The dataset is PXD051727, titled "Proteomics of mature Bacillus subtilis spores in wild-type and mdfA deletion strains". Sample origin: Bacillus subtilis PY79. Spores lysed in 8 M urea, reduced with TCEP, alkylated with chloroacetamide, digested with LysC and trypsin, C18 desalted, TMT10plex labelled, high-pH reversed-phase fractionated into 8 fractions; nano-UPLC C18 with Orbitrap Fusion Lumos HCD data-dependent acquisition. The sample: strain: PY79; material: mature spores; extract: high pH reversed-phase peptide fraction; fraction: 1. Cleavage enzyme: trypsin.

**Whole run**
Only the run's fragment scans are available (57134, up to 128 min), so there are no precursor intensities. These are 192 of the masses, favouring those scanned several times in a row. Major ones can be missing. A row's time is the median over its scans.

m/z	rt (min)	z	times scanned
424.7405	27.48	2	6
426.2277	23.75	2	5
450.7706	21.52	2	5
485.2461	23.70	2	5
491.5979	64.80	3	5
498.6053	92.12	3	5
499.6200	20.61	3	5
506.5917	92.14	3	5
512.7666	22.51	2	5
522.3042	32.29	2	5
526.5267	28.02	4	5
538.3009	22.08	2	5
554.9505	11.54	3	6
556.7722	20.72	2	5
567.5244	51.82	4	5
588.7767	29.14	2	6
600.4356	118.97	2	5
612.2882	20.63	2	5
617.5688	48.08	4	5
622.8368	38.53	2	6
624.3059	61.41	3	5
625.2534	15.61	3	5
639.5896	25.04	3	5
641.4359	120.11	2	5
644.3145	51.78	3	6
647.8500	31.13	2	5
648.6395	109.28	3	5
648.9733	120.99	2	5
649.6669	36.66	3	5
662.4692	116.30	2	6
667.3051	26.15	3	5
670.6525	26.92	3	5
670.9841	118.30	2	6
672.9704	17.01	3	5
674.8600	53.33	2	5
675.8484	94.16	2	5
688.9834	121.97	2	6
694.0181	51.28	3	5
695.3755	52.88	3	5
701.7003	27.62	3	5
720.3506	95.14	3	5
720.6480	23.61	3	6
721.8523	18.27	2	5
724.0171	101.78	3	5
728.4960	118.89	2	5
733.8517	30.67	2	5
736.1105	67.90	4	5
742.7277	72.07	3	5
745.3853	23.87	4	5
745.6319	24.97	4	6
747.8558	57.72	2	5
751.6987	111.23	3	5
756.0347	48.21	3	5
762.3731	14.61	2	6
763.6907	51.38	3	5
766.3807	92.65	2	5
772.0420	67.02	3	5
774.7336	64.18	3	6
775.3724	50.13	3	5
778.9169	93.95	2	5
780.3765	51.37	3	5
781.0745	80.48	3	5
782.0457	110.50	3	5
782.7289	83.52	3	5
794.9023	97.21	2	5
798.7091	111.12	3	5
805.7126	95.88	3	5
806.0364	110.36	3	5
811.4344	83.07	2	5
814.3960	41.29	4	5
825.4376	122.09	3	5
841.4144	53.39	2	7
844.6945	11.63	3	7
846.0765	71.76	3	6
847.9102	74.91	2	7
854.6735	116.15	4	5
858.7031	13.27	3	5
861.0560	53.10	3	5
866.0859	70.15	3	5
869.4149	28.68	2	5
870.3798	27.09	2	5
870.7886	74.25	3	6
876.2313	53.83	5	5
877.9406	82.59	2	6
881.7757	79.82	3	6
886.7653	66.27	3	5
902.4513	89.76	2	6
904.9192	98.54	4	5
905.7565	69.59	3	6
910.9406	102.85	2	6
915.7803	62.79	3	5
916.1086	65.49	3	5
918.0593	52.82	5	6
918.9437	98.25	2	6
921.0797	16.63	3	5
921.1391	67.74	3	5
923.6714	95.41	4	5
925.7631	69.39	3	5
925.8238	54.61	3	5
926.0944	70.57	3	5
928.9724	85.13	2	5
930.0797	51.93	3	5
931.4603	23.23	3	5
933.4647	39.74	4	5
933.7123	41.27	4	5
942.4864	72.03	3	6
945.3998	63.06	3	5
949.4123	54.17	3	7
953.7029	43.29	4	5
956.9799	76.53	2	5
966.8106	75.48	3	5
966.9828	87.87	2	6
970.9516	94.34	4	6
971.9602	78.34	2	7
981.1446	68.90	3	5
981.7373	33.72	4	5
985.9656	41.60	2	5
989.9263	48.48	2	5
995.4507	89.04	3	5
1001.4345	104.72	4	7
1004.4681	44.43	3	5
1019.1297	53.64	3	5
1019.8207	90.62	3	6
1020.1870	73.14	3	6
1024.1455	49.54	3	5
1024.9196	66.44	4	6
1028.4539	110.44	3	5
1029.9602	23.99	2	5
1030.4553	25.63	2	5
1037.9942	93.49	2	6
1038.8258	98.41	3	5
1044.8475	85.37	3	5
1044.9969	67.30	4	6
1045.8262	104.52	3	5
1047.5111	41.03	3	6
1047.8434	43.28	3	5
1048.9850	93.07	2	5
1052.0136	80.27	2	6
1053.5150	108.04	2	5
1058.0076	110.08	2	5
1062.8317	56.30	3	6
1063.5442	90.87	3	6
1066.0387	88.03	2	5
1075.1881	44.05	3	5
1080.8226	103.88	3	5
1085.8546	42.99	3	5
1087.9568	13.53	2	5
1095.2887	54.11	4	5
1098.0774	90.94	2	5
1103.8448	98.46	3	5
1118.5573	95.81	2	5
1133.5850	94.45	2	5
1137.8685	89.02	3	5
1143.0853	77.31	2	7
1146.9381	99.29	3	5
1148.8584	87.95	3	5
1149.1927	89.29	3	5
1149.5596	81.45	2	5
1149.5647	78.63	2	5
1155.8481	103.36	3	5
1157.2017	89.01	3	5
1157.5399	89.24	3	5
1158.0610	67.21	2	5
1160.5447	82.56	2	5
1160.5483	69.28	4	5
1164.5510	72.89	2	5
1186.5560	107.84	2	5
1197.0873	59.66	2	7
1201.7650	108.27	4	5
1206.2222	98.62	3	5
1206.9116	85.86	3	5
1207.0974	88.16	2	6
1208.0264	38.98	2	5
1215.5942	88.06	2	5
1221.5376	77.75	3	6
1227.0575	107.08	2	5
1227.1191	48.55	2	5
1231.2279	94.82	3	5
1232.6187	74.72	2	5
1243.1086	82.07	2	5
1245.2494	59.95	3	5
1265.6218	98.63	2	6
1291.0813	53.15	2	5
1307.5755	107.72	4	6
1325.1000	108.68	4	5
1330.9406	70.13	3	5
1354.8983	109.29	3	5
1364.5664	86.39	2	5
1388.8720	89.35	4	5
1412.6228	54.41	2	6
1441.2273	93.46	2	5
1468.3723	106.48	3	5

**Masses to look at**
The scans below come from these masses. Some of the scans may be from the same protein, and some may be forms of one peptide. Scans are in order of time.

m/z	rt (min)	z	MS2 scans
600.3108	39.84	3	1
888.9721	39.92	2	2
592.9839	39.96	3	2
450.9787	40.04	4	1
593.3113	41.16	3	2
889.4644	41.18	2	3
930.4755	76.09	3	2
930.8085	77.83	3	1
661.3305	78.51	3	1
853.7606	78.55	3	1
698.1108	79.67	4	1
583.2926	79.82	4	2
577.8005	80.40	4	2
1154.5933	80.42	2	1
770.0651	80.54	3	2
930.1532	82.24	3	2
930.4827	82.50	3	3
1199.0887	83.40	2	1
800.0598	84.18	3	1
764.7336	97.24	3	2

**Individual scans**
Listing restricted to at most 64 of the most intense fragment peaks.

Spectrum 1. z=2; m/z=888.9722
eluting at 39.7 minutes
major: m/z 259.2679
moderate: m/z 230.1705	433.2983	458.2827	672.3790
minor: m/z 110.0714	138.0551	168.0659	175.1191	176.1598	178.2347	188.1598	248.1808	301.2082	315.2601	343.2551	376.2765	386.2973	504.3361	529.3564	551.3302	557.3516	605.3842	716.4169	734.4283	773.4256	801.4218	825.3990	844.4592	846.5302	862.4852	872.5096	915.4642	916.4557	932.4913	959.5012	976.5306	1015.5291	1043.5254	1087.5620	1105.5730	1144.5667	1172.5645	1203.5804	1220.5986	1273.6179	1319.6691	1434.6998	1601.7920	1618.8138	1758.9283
Fragment ions: y1 376.2765; y2 433.2983; y3 504.3361; y4 605.3842; y5 734.4283; y6 862.4852; y7 976.5306; y8 1105.5730; y9 1220.5986; y10 1319.6691; y11 1434.6998; b1 343.2551; b2 458.2827; b3 557.3516; b4 672.3790; b5 801.4218; b6 915.4642; b7 1043.5254; b8 1172.5645; b9 1273.6179; y5-H2O 716.4169; y7-NH3 959.5012; y8-H2O 1087.5620; y9-NH3 1203.5804; a1 315.2601; a3 529.3564; a5 773.4256; a7 1015.5291; a8 1144.5667; tag ion 230.1705
Suggested sequence: [TMT6plex]-IDVDENQETAGK[TMT6plex] (99%)
Protein: Thioredoxin (trxA, P14949)

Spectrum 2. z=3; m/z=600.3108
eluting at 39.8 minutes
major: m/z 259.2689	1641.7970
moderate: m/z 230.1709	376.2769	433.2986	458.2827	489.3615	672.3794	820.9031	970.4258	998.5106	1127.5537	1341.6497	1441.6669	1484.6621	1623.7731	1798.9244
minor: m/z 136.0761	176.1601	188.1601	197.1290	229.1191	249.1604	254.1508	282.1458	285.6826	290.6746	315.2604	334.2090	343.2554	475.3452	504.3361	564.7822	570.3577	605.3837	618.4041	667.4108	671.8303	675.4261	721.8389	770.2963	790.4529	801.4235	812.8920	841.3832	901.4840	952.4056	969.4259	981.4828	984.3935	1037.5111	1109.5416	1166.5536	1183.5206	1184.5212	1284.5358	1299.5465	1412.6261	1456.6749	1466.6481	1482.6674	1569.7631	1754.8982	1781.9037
Relative to scan 1, the neutral mass is about 21.98 Da heavier. Shared peaks include that scan's b1, b2, b4, b5, y1, y2, y3 and y4. Shifted by that mass: scan 1's y7 to 998.5106, y8 to 1127.5537, y10 to 1341.6497, y11 to 1456.6749.
Fragment ions: y1 376.2769; y2 433.2986; y3 504.3361; y4 605.3837; y7 998.5106; y8 1127.5537; y10 1341.6497; y11 1456.6749; b1 343.2554; b2 458.2827; b4 672.3794; b5 801.4235; y7-NH3 981.4828; y8-H2O 1109.5416; a1 315.2604; precursor 1798.9244; tag ion 230.1709
Suggested sequence: [TMT6plex]-IDVDENQETAGK[TMT6plex], carrying a sodium ion in place of a proton (+21.982 Da) at an undetermined site (90%)
Protein: Thioredoxin (trxA, P14949)

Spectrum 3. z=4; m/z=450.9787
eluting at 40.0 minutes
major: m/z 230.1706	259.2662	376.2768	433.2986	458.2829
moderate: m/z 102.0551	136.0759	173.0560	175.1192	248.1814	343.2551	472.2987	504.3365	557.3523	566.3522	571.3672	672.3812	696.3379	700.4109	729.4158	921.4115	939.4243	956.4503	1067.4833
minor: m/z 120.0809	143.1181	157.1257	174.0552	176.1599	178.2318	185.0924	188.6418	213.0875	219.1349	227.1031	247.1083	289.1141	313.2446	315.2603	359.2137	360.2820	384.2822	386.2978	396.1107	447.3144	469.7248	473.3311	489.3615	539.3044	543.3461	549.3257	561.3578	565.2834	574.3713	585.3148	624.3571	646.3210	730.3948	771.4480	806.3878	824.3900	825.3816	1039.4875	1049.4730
Relative to scan 1, this peptide measures about 23.96 Da heavier. The peaks in common include that scan's b1, b2, b3, y1, y2 and y3. Moved by the same mass: that scan's b4 to 696.3379, b5 to 825.3816, b6 to 939.4243, b7 to 1067.4833.
Fragment ions: y1 376.2768; y1++ 188.6418; y2 433.2986; y3 504.3365; b1 343.2551; b2 458.2829; b3 557.3523; b4 696.3379; b5 825.3816; b6 939.4243; b7 1067.4833; b6-H2O 921.4115; b7-H2O 1049.4730; a1 315.2603; a7 1039.4875; imm(E) 102.0551; tag ion 230.1706
Suggested sequence: [TMT6plex]-IDVDENQETAGK[TMT6plex] with an aluminium ion in place of three protons (+23.958 Da); the site is not settled (90%)
Protein: Thioredoxin (trxA, P14949)

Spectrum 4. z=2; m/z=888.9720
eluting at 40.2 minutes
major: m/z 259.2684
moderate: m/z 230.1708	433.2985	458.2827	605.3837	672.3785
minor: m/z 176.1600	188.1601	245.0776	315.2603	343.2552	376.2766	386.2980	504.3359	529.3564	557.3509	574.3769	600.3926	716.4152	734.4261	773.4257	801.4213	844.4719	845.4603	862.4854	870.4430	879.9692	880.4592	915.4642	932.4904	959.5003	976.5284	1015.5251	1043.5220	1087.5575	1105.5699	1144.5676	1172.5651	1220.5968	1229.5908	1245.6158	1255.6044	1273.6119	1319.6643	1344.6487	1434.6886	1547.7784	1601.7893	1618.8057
The same precursor as scan 1. Shared peaks include that scan's y4, y5, y6, y7, y8, y9, y10 and y11.
Fragment ions: y1 376.2766; y2 433.2985; y3 504.3359; y4 605.3837; y5 734.4261; y6 862.4854; y7 976.5284; y8 1105.5699; y9 1220.5968; y10 1319.6643; y11 1434.6886; b1 343.2552; b2 458.2827; b3 557.3509; b4 672.3785; b5 801.4213; b6 915.4642; b7 1043.5220; b8 1172.5651; b9 1273.6119; b10 1344.6487; y5-H2O 716.4152; y6-H2O 844.4719; y6-NH3 845.4603; y7-NH3 959.5003; y8-H2O 1087.5575; b9-H2O 1255.6044; a1 315.2603; a3 529.3564; a5 773.4257; a7 1015.5251; a8 1144.5676; a9 1245.6158; precursor-H2O++ 879.9692; precursor-NH3++ 880.4592; int(DE) 245.0776; tag ion 230.1708
Suggested sequence: [TMT6plex]-IDVDENQETAGK[TMT6plex] (99%)
Protein: Thioredoxin (trxA, P14949)

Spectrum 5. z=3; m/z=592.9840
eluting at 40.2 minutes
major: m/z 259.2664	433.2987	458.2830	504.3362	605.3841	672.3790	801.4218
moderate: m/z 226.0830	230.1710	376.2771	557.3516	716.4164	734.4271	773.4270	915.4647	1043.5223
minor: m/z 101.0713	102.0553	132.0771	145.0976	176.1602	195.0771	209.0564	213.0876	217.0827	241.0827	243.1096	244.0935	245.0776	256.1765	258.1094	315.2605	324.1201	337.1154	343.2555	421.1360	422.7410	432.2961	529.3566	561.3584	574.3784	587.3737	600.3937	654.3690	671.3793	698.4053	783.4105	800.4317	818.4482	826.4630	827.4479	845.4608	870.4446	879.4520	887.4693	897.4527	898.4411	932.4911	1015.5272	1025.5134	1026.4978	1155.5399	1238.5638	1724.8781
Same neutral mass as scan 1, at another charge. The peaks in common include that scan's b5, b6, b7, y1, y2, y3, y4 and y5.
Fragment ions: y1 376.2771; y2 433.2987; y3 504.3362; y4 605.3841; y5 734.4271; b1 343.2555; b2 458.2830; b3 557.3516; b4 672.3790; b5 801.4218; b6 915.4647; b7 1043.5223; y4-H2O 587.3737; y5-H2O 716.4164; y6-NH3 845.4608; y6-H2O++ 422.7410; b4-H2O 654.3690; b5-H2O 783.4105; b6-H2O 897.4527; b6-NH3 898.4411; b7-H2O 1025.5134; b7-NH3 1026.4978; b8-NH3 1155.5399; a1 315.2605; a3 529.3566; a5 773.4270; a6 887.4693; a7 1015.5272; int(DE-CO) 217.0827; int(EN-H2O) 226.0830; int(NQ) 243.1096; int(EN) 244.0935; int(DE) 245.0776; int(QE) 258.1094; imm(Q) 101.0713; imm(E) 102.0553; tag ion 230.1710
Suggested sequence: [TMT6plex]-IDVDENQETAGK[TMT6plex] (99%)
Protein: Thioredoxin (trxA, P14949)

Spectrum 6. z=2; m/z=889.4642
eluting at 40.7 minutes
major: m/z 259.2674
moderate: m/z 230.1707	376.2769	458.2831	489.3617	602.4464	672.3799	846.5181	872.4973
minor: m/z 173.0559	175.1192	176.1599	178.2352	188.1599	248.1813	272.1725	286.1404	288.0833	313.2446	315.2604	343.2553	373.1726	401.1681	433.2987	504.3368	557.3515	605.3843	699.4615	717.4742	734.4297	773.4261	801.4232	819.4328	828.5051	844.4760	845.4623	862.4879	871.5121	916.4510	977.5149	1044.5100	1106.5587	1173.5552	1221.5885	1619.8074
Relative to scan 5, the neutral mass is about 0.98 Da heavier. Recurring here: scan 5's b3, b4, b5, y1, y2, y3, y4 and y5. Moved by the same mass: that scan's b6 to 916.4510, b7 to 1044.5100.
Fragment ions: y1 376.2769; y2 433.2987; y3 504.3368; y4 605.3843; y5 734.4297; y6 862.4879; y7 977.5149; y8 1106.5587; y9 1221.5885; b1 343.2553; b2 458.2831; b3 557.3515; b4 672.3799; b5 801.4232; b6 916.4510; b7 1044.5100; b8 1173.5552; y6-H2O 844.4760; y6-NH3 845.4623; a1 315.2604; a5 773.4261; tag ion 230.1707
Suggested sequence: [TMT6plex]-IDVDEN[Deamidated]QETAGK[TMT6plex] (99%)
Protein: Thioredoxin (trxA, P14949)

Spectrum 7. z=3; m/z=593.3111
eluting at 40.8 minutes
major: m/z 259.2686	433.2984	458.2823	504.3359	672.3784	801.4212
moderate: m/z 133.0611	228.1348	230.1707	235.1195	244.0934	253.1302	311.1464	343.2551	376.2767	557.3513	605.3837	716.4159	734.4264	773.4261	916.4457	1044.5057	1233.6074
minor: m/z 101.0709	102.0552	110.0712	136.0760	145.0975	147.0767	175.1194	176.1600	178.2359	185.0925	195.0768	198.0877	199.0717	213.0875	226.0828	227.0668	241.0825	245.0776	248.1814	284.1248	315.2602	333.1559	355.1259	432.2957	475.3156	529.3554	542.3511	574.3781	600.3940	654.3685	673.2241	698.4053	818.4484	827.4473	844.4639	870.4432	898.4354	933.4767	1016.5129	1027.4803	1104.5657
Same neutral mass as scan 6, in a different charge state and at about the same time. The peaks in common include scan 6's b5, b6, b7, y1, y2, y3, y4 and y5.
Fragment ions: y1 376.2767; y2 433.2984; y3 504.3359; y4 605.3837; y5 734.4264; b1 343.2551; b2 458.2823; b3 557.3513; b4 672.3784; b5 801.4212; b6 916.4457; b7 1044.5057; y5-H2O 716.4159; b4-H2O 654.3685; b6-H2O 898.4354; b7-NH3 1027.4803; a1 315.2602; a3 529.3554; a5 773.4261; a7 1016.5129; int(DE-H2O) 227.0668; int(N[Deamidated]Q) 244.0934; int(DE) 245.0776; imm(Q) 101.0709; imm(E) 102.0552; tag ion 230.1707
Suggested sequence: [TMT6plex]-IDVDEN[Deamidated]QETAGK[TMT6plex] (98%)
Protein: Thioredoxin (trxA, P14949)

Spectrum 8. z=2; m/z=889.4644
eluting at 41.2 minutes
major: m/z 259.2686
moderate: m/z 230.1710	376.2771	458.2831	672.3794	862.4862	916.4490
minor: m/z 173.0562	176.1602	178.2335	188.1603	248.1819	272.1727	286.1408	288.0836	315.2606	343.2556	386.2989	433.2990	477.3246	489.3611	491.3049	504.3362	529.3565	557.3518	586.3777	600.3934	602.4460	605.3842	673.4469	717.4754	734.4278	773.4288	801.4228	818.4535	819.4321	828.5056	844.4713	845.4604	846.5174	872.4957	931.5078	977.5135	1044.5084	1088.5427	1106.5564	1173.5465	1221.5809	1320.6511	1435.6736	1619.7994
The same precursor as scan 6. Recurring here: scan 6's y2, y3, y4, y5, y6, y7, y8 and y9.
Fragment ions: y1 376.2771; y2 433.2990; y3 504.3362; y4 605.3842; y5 734.4278; y6 862.4862; y7 977.5135; y8 1106.5564; y9 1221.5809; y10 1320.6511; y11 1435.6736; b1 343.2556; b2 458.2831; b3 557.3518; b4 672.3794; b5 801.4228; b6 916.4490; b7 1044.5084; b8 1173.5465; y6-H2O 844.4713; y6-NH3 845.4604; y8-H2O 1088.5427; a1 315.2606; a3 529.3565; a5 773.4288; tag ion 230.1710
Suggested sequence: [TMT6plex]-IDVDEN[Deamidated]QETAGK[TMT6plex] (99%)
Protein: Thioredoxin (trxA, P14949)

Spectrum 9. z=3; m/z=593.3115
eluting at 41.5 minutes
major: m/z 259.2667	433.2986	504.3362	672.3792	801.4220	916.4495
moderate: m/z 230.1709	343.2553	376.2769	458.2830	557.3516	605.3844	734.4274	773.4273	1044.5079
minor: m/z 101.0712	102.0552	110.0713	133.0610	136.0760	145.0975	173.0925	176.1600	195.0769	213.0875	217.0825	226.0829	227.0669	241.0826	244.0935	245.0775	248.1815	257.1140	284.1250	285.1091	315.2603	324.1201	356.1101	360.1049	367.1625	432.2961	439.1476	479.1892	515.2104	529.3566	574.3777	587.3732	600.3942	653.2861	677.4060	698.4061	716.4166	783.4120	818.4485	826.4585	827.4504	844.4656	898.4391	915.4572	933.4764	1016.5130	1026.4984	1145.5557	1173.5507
Same neutral mass as scan 6, in a different charge state. Recurring here: scan 6's b6, b7, b8, y1, y2, y3, y4 and y5.
Fragment ions: y1 376.2769; y2 433.2986; y3 504.3362; y4 605.3844; y5 734.4274; b1 343.2553; b2 458.2830; b3 557.3516; b4 672.3792; b5 801.4220; b6 916.4495; b7 1044.5079; b8 1173.5507; y4-H2O 587.3732; y5-H2O 716.4166; b5-H2O 783.4120; b6-H2O 898.4391; b7-H2O 1026.4984; a1 315.2603; a3 529.3566; a5 773.4273; a7 1016.5130; a8 1145.5557; int(TA-CO) 145.0975; int(TA) 173.0925; int(DE-CO) 217.0825; int(DE-H2O) 227.0669; int(N[Deamidated]Q) 244.0935; int(DE) 245.0775; int(DEN[Deamidated]) 360.1049; imm(Q) 101.0712; imm(E) 102.0552; tag ion 230.1709
Suggested sequence: [TMT6plex]-IDVDEN[Deamidated]QETAGK[TMT6plex] (98%)
Protein: Thioredoxin (trxA, P14949)

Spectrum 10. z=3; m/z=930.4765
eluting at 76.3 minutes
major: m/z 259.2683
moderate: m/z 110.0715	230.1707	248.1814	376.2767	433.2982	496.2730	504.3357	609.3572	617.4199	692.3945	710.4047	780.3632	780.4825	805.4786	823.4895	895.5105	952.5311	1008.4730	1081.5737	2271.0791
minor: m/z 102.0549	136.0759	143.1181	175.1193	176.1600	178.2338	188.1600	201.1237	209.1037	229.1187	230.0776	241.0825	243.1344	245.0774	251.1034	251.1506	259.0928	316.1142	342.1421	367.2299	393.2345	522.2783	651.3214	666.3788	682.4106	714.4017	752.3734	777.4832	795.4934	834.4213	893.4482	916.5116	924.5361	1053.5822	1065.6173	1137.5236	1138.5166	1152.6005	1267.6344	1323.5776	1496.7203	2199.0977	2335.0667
Fragment ions: y1 376.2767; y2 433.2982; y3 504.3357; y4 617.4199; y5 780.4825; y6 895.5105; y8 1065.6173; b1 367.2299; b2 496.2730; b3 609.3572; b4 710.4047; b5 823.4895; b6 952.5311; b7 1081.5737; b9 1267.6344; b11 1496.7203; b4-H2O 692.3945; b5-H2O 805.4786; a4 682.4106; a5 795.4934; a6 924.5361; a7 1053.5822; int(DL-CO) 201.1237; int(DL) 229.1187; int(DN) 230.0776; int(EE-H2O) 241.0825; int(EL) 243.1344; int(EE) 259.0928; int(EAD) 316.1142; imm(E) 102.0549; imm(H) 110.0715; imm(Y) 136.0759; tag ion 230.1707
Suggested sequence: [TMT6plex]-HELTIEEADNDLDGLN[Deamidated]YLAGK[TMT6plex] (99%)
Protein: Glucose-6-phosphate isomerase (pgi, P80860)

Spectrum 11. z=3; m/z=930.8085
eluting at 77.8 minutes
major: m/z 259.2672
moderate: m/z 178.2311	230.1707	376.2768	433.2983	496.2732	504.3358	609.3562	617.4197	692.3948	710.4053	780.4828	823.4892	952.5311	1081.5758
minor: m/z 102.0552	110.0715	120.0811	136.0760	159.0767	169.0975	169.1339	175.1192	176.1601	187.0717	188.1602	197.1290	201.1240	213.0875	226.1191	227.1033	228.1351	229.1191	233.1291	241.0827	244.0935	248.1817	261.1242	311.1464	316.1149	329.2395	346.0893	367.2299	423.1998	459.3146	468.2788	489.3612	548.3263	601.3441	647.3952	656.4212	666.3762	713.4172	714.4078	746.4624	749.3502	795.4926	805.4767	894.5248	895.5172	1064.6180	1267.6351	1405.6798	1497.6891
Fragment ions: y1 376.2768; y2 433.2983; y3 504.3358; y4 617.4197; y5 780.4828; y6 894.5248; b1 367.2299; b2 496.2732; b3 609.3562; b4 710.4053; b5 823.4892; b6 952.5311; b7 1081.5758; b9 1267.6351; b11 1497.6891; b11++ 749.3502; b4-H2O 692.3948; b5-H2O 805.4767; a2 468.2788; a5 795.4926; int(AD-CO) 159.0767; int(AD) 187.0717; int(DL-CO) 201.1240; int(LN) 228.1351; int(DL) 229.1191; int(EAD) 316.1149; int(DN[Deamidated]D) 346.0893; imm(E) 102.0552; imm(H) 110.0715; imm(Y) 136.0760; tag ion 230.1707
Suggested sequence: [TMT6plex]-HELTIEEADN[Deamidated]DLDGLNYLAGK[TMT6plex] selected as M+1 (65%); else [TMT6plex]-HELTIEEADN[Deamidated]DLDGLN[Deamidated]YLAGK[TMT6plex] (25%)
Protein: Glucose-6-phosphate isomerase (pgi, P80860)

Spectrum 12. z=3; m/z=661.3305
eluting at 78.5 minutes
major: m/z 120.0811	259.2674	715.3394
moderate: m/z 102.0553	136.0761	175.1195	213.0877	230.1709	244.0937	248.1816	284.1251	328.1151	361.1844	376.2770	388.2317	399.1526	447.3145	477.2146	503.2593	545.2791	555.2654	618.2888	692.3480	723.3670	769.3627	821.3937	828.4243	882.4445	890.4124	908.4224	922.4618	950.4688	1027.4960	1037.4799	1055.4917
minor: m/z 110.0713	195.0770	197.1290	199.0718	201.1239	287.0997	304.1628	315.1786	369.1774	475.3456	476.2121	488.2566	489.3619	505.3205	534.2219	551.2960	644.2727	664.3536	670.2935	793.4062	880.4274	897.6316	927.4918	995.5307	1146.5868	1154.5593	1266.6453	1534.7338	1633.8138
Fragment ions: y1 175.1195; y4 388.2317; y5 503.2593; y6 618.2888; y7 715.3394; y8 828.4243; y9 927.4918; b2 488.2566; b3 545.2791; b4 692.3480; b5 821.3937; b6 908.4224; b7 1055.4917; b8 1154.5593; b6-H2O 890.4124; b7-H2O 1037.4799; a4 664.3536; a6 880.4274; a7 1027.4960; int(PD) 213.0877; int(PDD) 328.1151; imm(E) 102.0553; imm(F) 120.0811; tag ion 230.1709
Suggested sequence: [TMT6plex]-EEGFESFVIPDDVGGR (99%)
Protein: Glucose-6-phosphate isomerase (pgi, P80860)

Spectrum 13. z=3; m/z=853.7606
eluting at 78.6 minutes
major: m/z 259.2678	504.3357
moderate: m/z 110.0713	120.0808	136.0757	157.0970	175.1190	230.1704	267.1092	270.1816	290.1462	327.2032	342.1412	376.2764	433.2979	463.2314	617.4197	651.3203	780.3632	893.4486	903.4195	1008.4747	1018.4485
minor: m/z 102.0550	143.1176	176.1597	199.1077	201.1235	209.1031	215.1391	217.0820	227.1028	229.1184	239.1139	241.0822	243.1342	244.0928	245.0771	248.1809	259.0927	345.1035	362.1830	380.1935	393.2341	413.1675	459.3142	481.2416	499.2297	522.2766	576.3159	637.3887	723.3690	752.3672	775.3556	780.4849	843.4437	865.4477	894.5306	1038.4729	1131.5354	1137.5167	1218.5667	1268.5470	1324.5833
Against scan 10, the neutral mass is about 230.15 Da lighter. The peaks in common include scan 10's y1, y2, y3, y4 and y5.
Fragment ions: y1 376.2764; y2 433.2979; y3 504.3357; y4 617.4197; y5 780.4849; y6 894.5306; b2 267.1092; b3 380.1935; b4 481.2416; b6 723.3690; b9 1038.4729; b4-H2O 463.2314; b5-H2O 576.3159; a2 239.1139; int(DND) 345.1035; imm(E) 102.0550; imm(H) 110.0713; imm(Y) 136.0757; tag ion 230.1704
Suggested sequence: HELTIEEADNDLDGLNYLAGK[TMT6plex] (99%)
Protein: Glucose-6-phosphate isomerase (pgi, P80860)

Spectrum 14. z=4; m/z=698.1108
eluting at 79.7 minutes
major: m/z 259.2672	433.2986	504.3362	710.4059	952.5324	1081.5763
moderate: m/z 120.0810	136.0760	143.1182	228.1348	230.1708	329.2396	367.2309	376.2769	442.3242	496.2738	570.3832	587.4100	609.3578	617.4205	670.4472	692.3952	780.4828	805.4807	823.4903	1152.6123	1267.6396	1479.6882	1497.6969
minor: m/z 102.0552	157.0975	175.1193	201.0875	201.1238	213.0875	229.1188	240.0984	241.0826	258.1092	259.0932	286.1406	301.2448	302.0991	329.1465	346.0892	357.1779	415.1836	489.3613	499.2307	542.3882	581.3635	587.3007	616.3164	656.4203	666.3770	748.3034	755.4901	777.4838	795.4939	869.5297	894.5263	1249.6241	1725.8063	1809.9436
Same neutral mass as scan 10, in a different charge state, but 3 min later. A modification may sit on another residue here, which would move the fragments between the two sites. The peaks in common include scan 10's b6, b7, b9, y1, y2, y3, y4 and y5.
Fragment ions: y1 376.2769; y2 433.2986; y3 504.3362; y4 617.4205; y5 780.4828; y6 894.5263; b1 367.2309; b2 496.2738; b3 609.3578; b4 710.4059; b5 823.4903; b6 952.5324; b7 1081.5763; b8 1152.6123; b9 1267.6396; b11 1497.6969; b13 1725.8063; b4-H2O 692.3952; b5-H2O 805.4807; b9-H2O 1249.6241; b11-H2O 1479.6882; a3 581.3635; a5 795.4939; int(EA) 201.0875; int(DL-CO) 201.1238; int(LN) 228.1348; int(DL) 229.1188; int(EE-H2O) 241.0826; int(EE) 259.0932; int(LDG) 286.1406; int(ADN[Deamidated]) 302.0991; int(DN[Deamidated]D) 346.0892; imm(E) 102.0552; imm(Y) 136.0760; tag ion 230.1708
Suggested sequence: [TMT6plex]-HELTIEEADN[Deamidated]DLDGLNYLAGK[TMT6plex] (95%)
Protein: Glucose-6-phosphate isomerase (pgi, P80860)

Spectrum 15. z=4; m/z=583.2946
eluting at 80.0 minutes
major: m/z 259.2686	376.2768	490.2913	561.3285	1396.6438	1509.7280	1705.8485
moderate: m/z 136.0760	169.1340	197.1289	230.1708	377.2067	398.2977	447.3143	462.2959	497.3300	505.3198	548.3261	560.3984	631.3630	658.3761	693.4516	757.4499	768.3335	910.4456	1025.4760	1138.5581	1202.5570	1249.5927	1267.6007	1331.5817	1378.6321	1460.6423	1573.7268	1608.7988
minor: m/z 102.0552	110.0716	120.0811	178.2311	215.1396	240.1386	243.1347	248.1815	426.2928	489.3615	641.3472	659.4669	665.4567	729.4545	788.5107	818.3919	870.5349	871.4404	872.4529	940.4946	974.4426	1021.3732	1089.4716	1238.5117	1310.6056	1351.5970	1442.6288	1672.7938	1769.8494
Fragment ions: y1 376.2768; y3 548.3261; y9 1331.5817; b1 377.2067; b2 490.2913; b3 561.3285; b4 658.3761; b5 757.4499; b6 870.5349; b2-CH4SO 426.2928; b3-CH4SO 497.3300; b5-CH4SO 693.4516; a2 462.2959; a5 729.4545; imm(E) 102.0552; tag ion 230.1708
Suggested sequence: [TMT6plex]-M[Oxidation]IAPVLEELDQEMGDK[TMT6plex] with a potassium ion in place of a proton (+37.956 Da); the site is not settled (90%)
Protein: Thioredoxin (trxA, P14949)

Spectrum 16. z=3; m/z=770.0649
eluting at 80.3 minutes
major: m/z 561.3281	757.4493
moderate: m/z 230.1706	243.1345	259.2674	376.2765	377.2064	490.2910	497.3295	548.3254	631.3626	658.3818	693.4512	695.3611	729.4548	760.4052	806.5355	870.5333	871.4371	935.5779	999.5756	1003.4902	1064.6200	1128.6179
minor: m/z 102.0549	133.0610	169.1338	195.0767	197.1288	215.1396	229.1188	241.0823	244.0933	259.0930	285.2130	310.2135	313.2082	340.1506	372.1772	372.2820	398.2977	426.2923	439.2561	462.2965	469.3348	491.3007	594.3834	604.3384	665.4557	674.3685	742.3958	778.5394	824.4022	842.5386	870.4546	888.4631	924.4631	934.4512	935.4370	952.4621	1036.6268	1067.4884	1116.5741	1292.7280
Against scan 15, this peptide measures about 21.98 Da lighter. Recurring here: scan 15's b1, b2, b3, b4, b5, b6, y1 and y3.
Fragment ions: y1 376.2765; y2 491.3007; y3 548.3254; y4 695.3611; y5 824.4022; y6 952.4621; y7 1067.4884; b1 377.2064; b2 490.2910; b3 561.3281; b4 658.3818; b5 757.4493; b6 870.5333; b7 999.5756; b8 1128.6179; y4-CH4SO 631.3626; y5-CH4SO 760.4052; y6-CH4SO 888.4631; y6-H2O 934.4512; y6-NH3 935.4370; y7-CH4SO 1003.4902; y8-CH4SO 1116.5741; b2-CH4SO 426.2923; b3-CH4SO 497.3295; b4-CH4SO 594.3834; b5-CH4SO 693.4512; b6-CH4SO 806.5355; b7-CH4SO 935.5779; b8-CH4SO 1064.6200; b10-CH4SO 1292.7280; a2 462.2965; a5 729.4548; a6 842.5386; int(PV-CO) 169.1338; int(PV) 197.1288; int(LE-CO) 215.1396; int(LD) 229.1188; int(EE-H2O) 241.0823; int(LE) 243.1345; int(DQ) 244.0933; int(EE) 259.0930; int(PVL) 310.2135; int(LEE) 372.1772; int(PVLE) 439.2561; imm(E) 102.0549; tag ion 230.1706
Suggested sequence: [TMT6plex]-M[Oxidation]IAPVLEELDQEM[Oxidation]GDK[TMT6plex] (99%)
Protein: Thioredoxin (trxA, P14949)

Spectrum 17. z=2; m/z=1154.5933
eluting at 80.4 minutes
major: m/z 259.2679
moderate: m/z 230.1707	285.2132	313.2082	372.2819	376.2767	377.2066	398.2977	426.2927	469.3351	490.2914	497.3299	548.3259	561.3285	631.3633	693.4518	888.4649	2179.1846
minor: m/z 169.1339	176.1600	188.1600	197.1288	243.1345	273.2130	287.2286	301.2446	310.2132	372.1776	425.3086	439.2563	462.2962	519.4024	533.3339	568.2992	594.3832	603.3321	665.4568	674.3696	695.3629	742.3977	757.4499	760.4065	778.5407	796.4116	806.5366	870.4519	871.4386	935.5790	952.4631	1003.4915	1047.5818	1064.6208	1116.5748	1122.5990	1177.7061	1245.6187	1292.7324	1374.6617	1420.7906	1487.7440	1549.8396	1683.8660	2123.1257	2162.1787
Same neutral mass as scan 16, in a different charge state and at about the same time. Recurring here: that scan's b1, b2, b3, b5, y1, y3, y4 and y6.
Fragment ions: y1 376.2767; y3 548.3259; y4 695.3629; y6 952.4631; b1 377.2066; b2 490.2914; b3 561.3285; b5 757.4499; y4-CH4SO 631.3633; y5-CH4SO 760.4065; y6-CH4SO 888.4649; y7-CH4SO 1003.4915; y8-CH4SO 1116.5748; y9-CH4SO 1245.6187; y10-CH4SO 1374.6617; y11-CH4SO 1487.7440; y13-CH4SO 1683.8660; b2-CH4SO 426.2927; b3-CH4SO 497.3299; b4-CH4SO 594.3832; b5-CH4SO 693.4518; b6-CH4SO 806.5366; b7-CH4SO 935.5790; b8-CH4SO 1064.6208; b9-CH4SO 1177.7061; b10-CH4SO 1292.7324; b11-CH4SO 1420.7906; b12-CH4SO 1549.8396; a2 462.2962; a3 533.3339; precursor-CH4SO++ 1122.5990; tag ion 230.1707
Suggested sequence: [TMT6plex]-M[Oxidation]IAPVLEELDQEM[Oxidation]GDK[TMT6plex] (99%)
Protein: Thioredoxin (trxA, P14949)

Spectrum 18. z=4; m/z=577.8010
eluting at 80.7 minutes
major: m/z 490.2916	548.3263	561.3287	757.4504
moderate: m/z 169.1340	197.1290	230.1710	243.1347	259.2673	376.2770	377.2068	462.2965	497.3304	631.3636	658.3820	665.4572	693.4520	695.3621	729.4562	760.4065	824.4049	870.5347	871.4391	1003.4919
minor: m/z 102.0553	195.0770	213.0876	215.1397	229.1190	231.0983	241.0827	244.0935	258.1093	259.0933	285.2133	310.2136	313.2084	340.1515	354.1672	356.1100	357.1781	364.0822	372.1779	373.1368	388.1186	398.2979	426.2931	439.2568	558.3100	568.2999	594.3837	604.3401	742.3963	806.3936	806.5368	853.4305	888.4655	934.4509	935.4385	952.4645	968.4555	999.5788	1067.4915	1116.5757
Same neutral mass as scan 16, in a different charge state and at about the same time. The peaks in common include scan 16's b6, b7, y1, y3, y4, y5, y6 and y7.
Fragment ions: y1 376.2770; y3 548.3263; y4 695.3621; y5 824.4049; y6 952.4645; y7 1067.4915; b1 377.2068; b2 490.2916; b3 561.3287; b4 658.3820; b5 757.4504; b6 870.5347; b7 999.5788; y4-CH4SO 631.3636; y5-CH4SO 760.4065; y5-H2O 806.3936; y6-CH4SO 888.4655; y6-H2O 934.4509; y6-NH3 935.4385; y7-CH4SO 1003.4919; y8-CH4SO 1116.5757; b2-CH4SO 426.2931; b3-CH4SO 497.3304; b4-CH4SO 594.3837; b5-CH4SO 693.4520; b6-CH4SO 806.5368; a2 462.2965; a5 729.4562; int(PV-CO) 169.1340; int(PV) 197.1290; int(LE-CO) 215.1397; int(LD) 229.1190; int(EE-CO) 231.0983; int(EE-H2O) 241.0827; int(LE) 243.1347; int(DQ) 244.0935; int(QE) 258.1093; int(EE) 259.0933; int(PVL) 310.2136; int(LEE-H2O) 354.1672; int(LDQ) 357.1781; int(LEE) 372.1779; int(DQE) 373.1368; int(PVLE) 439.2568; int(PVLEE) 568.2999; imm(E) 102.0553; tag ion 230.1710
Suggested sequence: [TMT6plex]-M[Oxidation]IAPVLEELDQEM[Oxidation]GDK[TMT6plex] (99%)
Protein: Thioredoxin (trxA, P14949)

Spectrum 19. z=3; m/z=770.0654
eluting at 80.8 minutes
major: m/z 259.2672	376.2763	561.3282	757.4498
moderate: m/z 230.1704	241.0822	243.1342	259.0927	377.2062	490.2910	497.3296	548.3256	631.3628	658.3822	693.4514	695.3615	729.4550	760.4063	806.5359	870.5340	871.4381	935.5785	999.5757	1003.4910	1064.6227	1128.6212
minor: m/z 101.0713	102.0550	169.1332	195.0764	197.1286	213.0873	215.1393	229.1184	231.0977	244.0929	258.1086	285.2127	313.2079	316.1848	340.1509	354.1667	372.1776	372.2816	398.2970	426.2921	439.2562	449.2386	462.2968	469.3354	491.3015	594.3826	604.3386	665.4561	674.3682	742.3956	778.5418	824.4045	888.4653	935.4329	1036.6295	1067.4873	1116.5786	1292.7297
Same neutral mass as scan 18, in a different charge state and at about the same time. Shared peaks include scan 18's b5, b6, b7, y1, y3, y4, y5 and y7.
Fragment ions: y1 376.2763; y2 491.3015; y3 548.3256; y4 695.3615; y5 824.4045; y7 1067.4873; b1 377.2062; b2 490.2910; b3 561.3282; b4 658.3822; b5 757.4498; b6 870.5340; b7 999.5757; b8 1128.6212; y4-CH4SO 631.3628; y5-CH4SO 760.4063; y6-CH4SO 888.4653; y6-NH3 935.4329; y7-CH4SO 1003.4910; y8-CH4SO 1116.5786; b2-CH4SO 426.2921; b3-CH4SO 497.3296; b4-CH4SO 594.3826; b5-CH4SO 693.4514; b6-CH4SO 806.5359; b7-CH4SO 935.5785; b8-CH4SO 1064.6227; b10-CH4SO 1292.7297; a2 462.2968; a5 729.4550; int(PV-CO) 169.1332; int(PV) 197.1286; int(LE-CO) 215.1393; int(LD) 229.1184; int(EE-CO) 231.0977; int(EE-H2O) 241.0822; int(LE) 243.1342; int(DQ) 244.0929; int(QE) 258.1086; int(EE) 259.0927; int(LEE-H2O) 354.1667; int(LEE) 372.1776; int(PVLE) 439.2562; imm(Q) 101.0713; imm(E) 102.0550; tag ion 230.1704
Suggested sequence: [TMT6plex]-M[Oxidation]IAPVLEELDQEM[Oxidation]GDK[TMT6plex] (99%)
Protein: Thioredoxin (trxA, P14949)

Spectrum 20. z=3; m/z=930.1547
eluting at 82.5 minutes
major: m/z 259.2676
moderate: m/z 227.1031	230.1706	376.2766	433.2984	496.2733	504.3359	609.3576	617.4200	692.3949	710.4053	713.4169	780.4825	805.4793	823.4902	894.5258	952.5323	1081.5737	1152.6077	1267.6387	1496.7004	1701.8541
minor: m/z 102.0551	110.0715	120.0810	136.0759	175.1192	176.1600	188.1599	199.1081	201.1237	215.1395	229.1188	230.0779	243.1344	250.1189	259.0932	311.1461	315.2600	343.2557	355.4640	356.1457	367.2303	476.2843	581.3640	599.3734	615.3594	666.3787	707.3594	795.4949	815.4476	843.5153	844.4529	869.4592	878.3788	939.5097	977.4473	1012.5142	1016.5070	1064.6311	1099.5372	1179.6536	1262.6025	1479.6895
Compared with scan 13, the neutral mass is about 229.18 Da heavier. The peaks in common include scan 13's y1, y2, y3, y4, y5 and y6. Shifted by that mass: that scan's b6 to 952.5323, b9 to 1267.6387.
Fragment ions: y1 376.2766; y2 433.2984; y3 504.3359; y4 617.4200; y5 780.4825; y6 894.5258; y8 1064.6311; y9 1179.6536; b1 367.2303; b2 496.2733; b3 609.3576; b4 710.4053; b5 823.4902; b6 952.5323; b7 1081.5737; b8 1152.6077; b9 1267.6387; b11 1496.7004; b4-H2O 692.3949; b5-H2O 805.4793; b11-NH3 1479.6895; a3 581.3640; a5 795.4949; int(DL-CO) 201.1237; int(LT) 215.1395; int(DL) 229.1188; int(DN) 230.0779; int(EL) 243.1344; int(EE) 259.0932; imm(E) 102.0551; imm(H) 110.0715; imm(Y) 136.0759; tag ion 230.1706
Suggested sequence: [TMT6plex]-HELTIEEADNDLDGLNYLAGK[TMT6plex] (99%)
Protein: Glucose-6-phosphate isomerase (pgi, P80860)

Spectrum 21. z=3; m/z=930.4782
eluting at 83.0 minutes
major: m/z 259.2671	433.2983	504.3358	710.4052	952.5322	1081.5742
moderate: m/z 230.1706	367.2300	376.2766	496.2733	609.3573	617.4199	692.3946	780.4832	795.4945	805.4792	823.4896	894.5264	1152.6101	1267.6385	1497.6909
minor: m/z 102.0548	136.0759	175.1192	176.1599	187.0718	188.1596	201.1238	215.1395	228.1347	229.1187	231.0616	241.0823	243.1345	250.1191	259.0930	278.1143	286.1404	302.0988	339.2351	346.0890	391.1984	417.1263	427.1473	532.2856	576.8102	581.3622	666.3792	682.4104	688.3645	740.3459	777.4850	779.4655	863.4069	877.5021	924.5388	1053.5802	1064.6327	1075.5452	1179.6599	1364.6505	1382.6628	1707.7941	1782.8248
Same neutral mass as scan 14, in a different charge state, but 3 min later. Shared peaks include that scan's b9, b11, y1, y2, y3, y4, y5 and y6.
Fragment ions: y1 376.2766; y2 433.2983; y3 504.3358; y4 617.4199; y5 780.4832; y6 894.5264; y8 1064.6327; y9 1179.6599; b1 367.2300; b2 496.2733; b3 609.3573; b4 710.4052; b5 823.4896; b6 952.5322; b7 1081.5742; b8 1152.6101; b8++ 576.8102; b9 1267.6385; b10 1382.6628; b11 1497.6909; b13++ 863.4069; b14 1782.8248; y6-NH3 877.5021; b4-H2O 692.3946; b5-H2O 805.4792; b7-H2O++ 532.2856; b10-H2O 1364.6505; b11-H2O++ 740.3459; b13-H2O 1707.7941; a1 339.2351; a3 581.3622; a4 682.4104; a5 795.4945; a6 924.5388; a7 1053.5802; int(AD) 187.0718; int(DL-CO) 201.1238; int(LT) 215.1395; int(LN) 228.1347; int(DL) 229.1187; int(DN[Deamidated]) 231.0616; int(EE-H2O) 241.0823; int(EL) 243.1345; int(NY-CO) 250.1191; int(EE) 259.0930; int(NY) 278.1143; int(LDG) 286.1404; int(ADN[Deamidated]) 302.0988; int(DN[Deamidated]D) 346.0890; int(LNY) 391.1984; int(ADN[Deamidated]D) 417.1263; imm(E) 102.0548; imm(Y) 136.0759; tag ion 230.1706
Suggested sequence: [TMT6plex]-HELTIEEADN[Deamidated]DLDGLNYLAGK[TMT6plex] (99%)
Protein: Glucose-6-phosphate isomerase (pgi, P80860)

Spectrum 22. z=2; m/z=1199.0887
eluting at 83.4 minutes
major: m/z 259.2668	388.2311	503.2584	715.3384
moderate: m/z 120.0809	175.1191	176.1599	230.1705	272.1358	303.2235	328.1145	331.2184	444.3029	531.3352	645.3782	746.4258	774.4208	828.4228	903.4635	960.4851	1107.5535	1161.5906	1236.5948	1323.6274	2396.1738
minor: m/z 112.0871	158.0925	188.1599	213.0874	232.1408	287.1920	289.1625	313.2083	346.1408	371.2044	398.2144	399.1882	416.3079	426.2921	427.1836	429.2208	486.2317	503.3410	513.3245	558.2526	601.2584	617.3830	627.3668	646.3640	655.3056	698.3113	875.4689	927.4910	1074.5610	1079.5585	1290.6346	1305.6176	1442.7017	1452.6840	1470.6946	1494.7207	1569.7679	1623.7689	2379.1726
Compared with scan 12, this peptide measures about 415.19 Da heavier. Recurring here: scan 12's y1, y4, y5, y7, y8 and y9. Shifted by that mass: scan 12's b2 to 903.4635 (b6 here), b3 to 960.4851 (b7 here), b4 to 1107.5535 (b8 here), b5 to 1236.5948 (b9 here), b6 to 1323.6274 (b10 here).
Fragment ions: y1 175.1191; y2 232.1408; y3 289.1625; y4 388.2311; y5 503.2584; y7 715.3384; y8 828.4228; y9 927.4910; y10 1074.5610; y11 1161.5906; y12 1290.6346; y14 1494.7207; y15 1623.7689; b1 331.2184; b2 444.3029; b3 531.3352; b4 645.3782; b5 774.4208; b6 903.4635; b7 960.4851; b8 1107.5535; b9 1236.5948; b10 1323.6274; b11 1470.6946; b12 1569.7679; y1-NH3 158.0925; y3-NH3 272.1358; y4-NH3 371.2044; y5-NH3 486.2317; y6-NH3 601.2584; y7-NH3 698.3113; b2-H2O 426.2921; b3-H2O 513.3245; b4-H2O 627.3668; b10-H2O 1305.6176; b11-H2O 1452.6840; a1 303.2235; a2 416.3079; a3 503.3410; a4 617.3830; a5 746.4258; a6 875.4689; a8 1079.5585; a11 1442.7017; int(PD) 213.0874; int(PDD) 328.1145; int(PDDV) 427.1836; imm(R-NH3) 112.0871; imm(F) 120.0809; tag ion 230.1705
Suggested sequence: [TMT6plex]-TLSNEEGFESFVIPDDVGGR (99%)
Protein: Glucose-6-phosphate isomerase (pgi, P80860)

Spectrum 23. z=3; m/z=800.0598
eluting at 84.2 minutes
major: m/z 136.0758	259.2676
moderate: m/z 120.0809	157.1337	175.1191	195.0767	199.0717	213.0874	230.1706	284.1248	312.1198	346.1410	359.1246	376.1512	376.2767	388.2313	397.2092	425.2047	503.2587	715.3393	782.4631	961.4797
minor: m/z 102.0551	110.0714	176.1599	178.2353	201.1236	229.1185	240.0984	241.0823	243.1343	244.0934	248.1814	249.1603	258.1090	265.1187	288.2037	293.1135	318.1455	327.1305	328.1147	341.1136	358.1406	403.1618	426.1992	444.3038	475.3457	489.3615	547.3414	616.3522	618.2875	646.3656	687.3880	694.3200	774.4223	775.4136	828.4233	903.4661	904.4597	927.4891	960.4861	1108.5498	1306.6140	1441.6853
Relative to scan 22, the neutral mass is about 0.99 Da heavier. The peaks in common include that scan's b2, y1, y4, y5, y7, y8 and y9. Shifted by that mass: that scan's b4 to 646.3656, b5 to 775.4136, b6 to 904.4597, b7 to 961.4797, b8 to 1108.5498.
Fragment ions: y1 175.1191; y4 388.2313; y5 503.2587; y6 618.2875; y7 715.3393; y8 828.4233; y9 927.4891; b2 444.3038; b4 646.3656; b5 775.4136; b6 904.4597; b7 961.4797; b8 1108.5498; b10-H2O 1306.6140; int(PDD) 328.1147; imm(E) 102.0551; imm(F) 120.0809; tag ion 230.1706
Suggested sequence: [TMT6plex]-TLSN[Deamidated]EEGFESFVIPDDVGGR (95%)
Protein: Glucose-6-phosphate isomerase (pgi, P80860)

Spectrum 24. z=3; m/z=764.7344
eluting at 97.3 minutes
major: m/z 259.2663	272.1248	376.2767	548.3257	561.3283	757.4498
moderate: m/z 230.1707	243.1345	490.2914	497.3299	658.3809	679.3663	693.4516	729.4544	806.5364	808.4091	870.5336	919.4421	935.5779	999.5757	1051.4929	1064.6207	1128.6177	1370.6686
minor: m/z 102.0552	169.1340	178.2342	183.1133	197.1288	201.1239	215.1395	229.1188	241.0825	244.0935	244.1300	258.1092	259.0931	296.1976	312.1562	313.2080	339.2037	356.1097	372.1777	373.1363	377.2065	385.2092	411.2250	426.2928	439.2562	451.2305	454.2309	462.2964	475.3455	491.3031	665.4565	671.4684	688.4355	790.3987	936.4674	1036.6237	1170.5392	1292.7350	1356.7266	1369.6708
Compared with scan 17, the neutral mass is about 15.99 Da lighter. Recurring here: scan 17's b1, b2, b3, b5, y1 and y3. Shifted by that mass: scan 17's y4 to 679.3663, y6 to 936.4674.
Fragment ions: y1 376.2767; y2 491.3031; y3 548.3257; y4 679.3663; y5 808.4091; y6 936.4674; y7 1051.4929; b1 377.2065; b2 490.2914; b3 561.3283; b4 658.3809; b5 757.4498; b6 870.5336; b7 999.5757; b8 1128.6177; b10 1356.7266; y5-H2O 790.3987; y6-NH3 919.4421; b2-CH4SO 426.2928; b3-CH4SO 497.3299; b5-CH4SO 693.4516; b6-CH4SO 806.5364; b7-CH4SO 935.5779; b8-CH4SO 1064.6207; b10-CH4SO 1292.7350; a2 462.2964; a5 729.4544; int(PV-CO) 169.1340; int(PV) 197.1288; int(LD-CO) 201.1239; int(LE-CO) 215.1395; int(LD) 229.1188; int(EE-H2O) 241.0825; int(LE) 243.1345; int(DQ) 244.0935; int(QE) 258.1092; int(EE) 259.0931; int(LEE) 372.1777; int(DQE) 373.1363; int(PVLE) 439.2562; imm(E) 102.0552; tag ion 230.1707
Suggested sequence: [TMT6plex]-M[Oxidation]IAPVLEELDQEMGDK[TMT6plex] (99%)
Protein: Thioredoxin (trxA, P14949)

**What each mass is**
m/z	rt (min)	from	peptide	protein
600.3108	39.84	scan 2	[TMT6plex]-IDVDENQETAGK[TMT6plex], carrying a sodium ion in place of a proton (+21.982 Da) at an undetermined site	trxA
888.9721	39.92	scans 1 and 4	[TMT6plex]-IDVDENQETAGK[TMT6plex]	trxA
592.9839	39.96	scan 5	[TMT6plex]-IDVDENQETAGK[TMT6plex]	trxA
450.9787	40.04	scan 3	[TMT6plex]-IDVDENQETAGK[TMT6plex] and an aluminium ion in place of three protons (+23.958 Da), position not fixed by the fragments	trxA
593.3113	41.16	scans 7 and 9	[TMT6plex]-IDVDEN[Deamidated]QETAGK[TMT6plex]	trxA
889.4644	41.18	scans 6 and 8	[TMT6plex]-IDVDEN[Deamidated]QETAGK[TMT6plex]	trxA
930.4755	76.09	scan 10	[TMT6plex]-HELTIEEADNDLDGLN[Deamidated]YLAGK[TMT6plex]	pgi
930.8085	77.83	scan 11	[TMT6plex]-HELTIEEADN[Deamidated]DLDGLNYLAGK[TMT6plex] selected as M+1 (uncertain)	pgi
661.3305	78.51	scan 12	[TMT6plex]-EEGFESFVIPDDVGGR	pgi
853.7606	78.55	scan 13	HELTIEEADNDLDGLNYLAGK[TMT6plex]	pgi
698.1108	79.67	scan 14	[TMT6plex]-HELTIEEADN[Deamidated]DLDGLNYLAGK[TMT6plex]	pgi
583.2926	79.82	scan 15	[TMT6plex]-M[Oxidation]IAPVLEELDQEMGDK[TMT6plex] plus a potassium ion in place of a proton (+37.956 Da), site not determined	trxA
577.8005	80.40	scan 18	[TMT6plex]-M[Oxidation]IAPVLEELDQEM[Oxidation]GDK[TMT6plex]	trxA
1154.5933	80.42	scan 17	[TMT6plex]-M[Oxidation]IAPVLEELDQEM[Oxidation]GDK[TMT6plex]	trxA
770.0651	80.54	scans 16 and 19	[TMT6plex]-M[Oxidation]IAPVLEELDQEM[Oxidation]GDK[TMT6plex]	trxA
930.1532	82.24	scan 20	[TMT6plex]-HELTIEEADNDLDGLNYLAGK[TMT6plex]	pgi
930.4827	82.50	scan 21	[TMT6plex]-HELTIEEADN[Deamidated]DLDGLNYLAGK[TMT6plex]	pgi
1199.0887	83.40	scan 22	[TMT6plex]-TLSNEEGFESFVIPDDVGGR	pgi
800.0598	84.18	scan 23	[TMT6plex]-TLSN[Deamidated]EEGFESFVIPDDVGGR	pgi
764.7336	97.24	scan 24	[TMT6plex]-M[Oxidation]IAPVLEELDQEMGDK[TMT6plex]	trxA

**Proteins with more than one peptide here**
- Scans 1, 2, 3, 4, 5, 6, 7, 8, 9, 15, 16, 17, 18, 19 and 24: 2 peptides of Thioredoxin (trxA, P14949). These scans cover residues 34-49 and 55-66 of its 104 residues.
- Scans 10, 11, 12, 13, 14, 20, 21, 22 and 23: 3 peptides of Glucose-6-phosphate isomerase (pgi, P80860). These scans cover residues 188-207 and 336-356 of its 450 residues.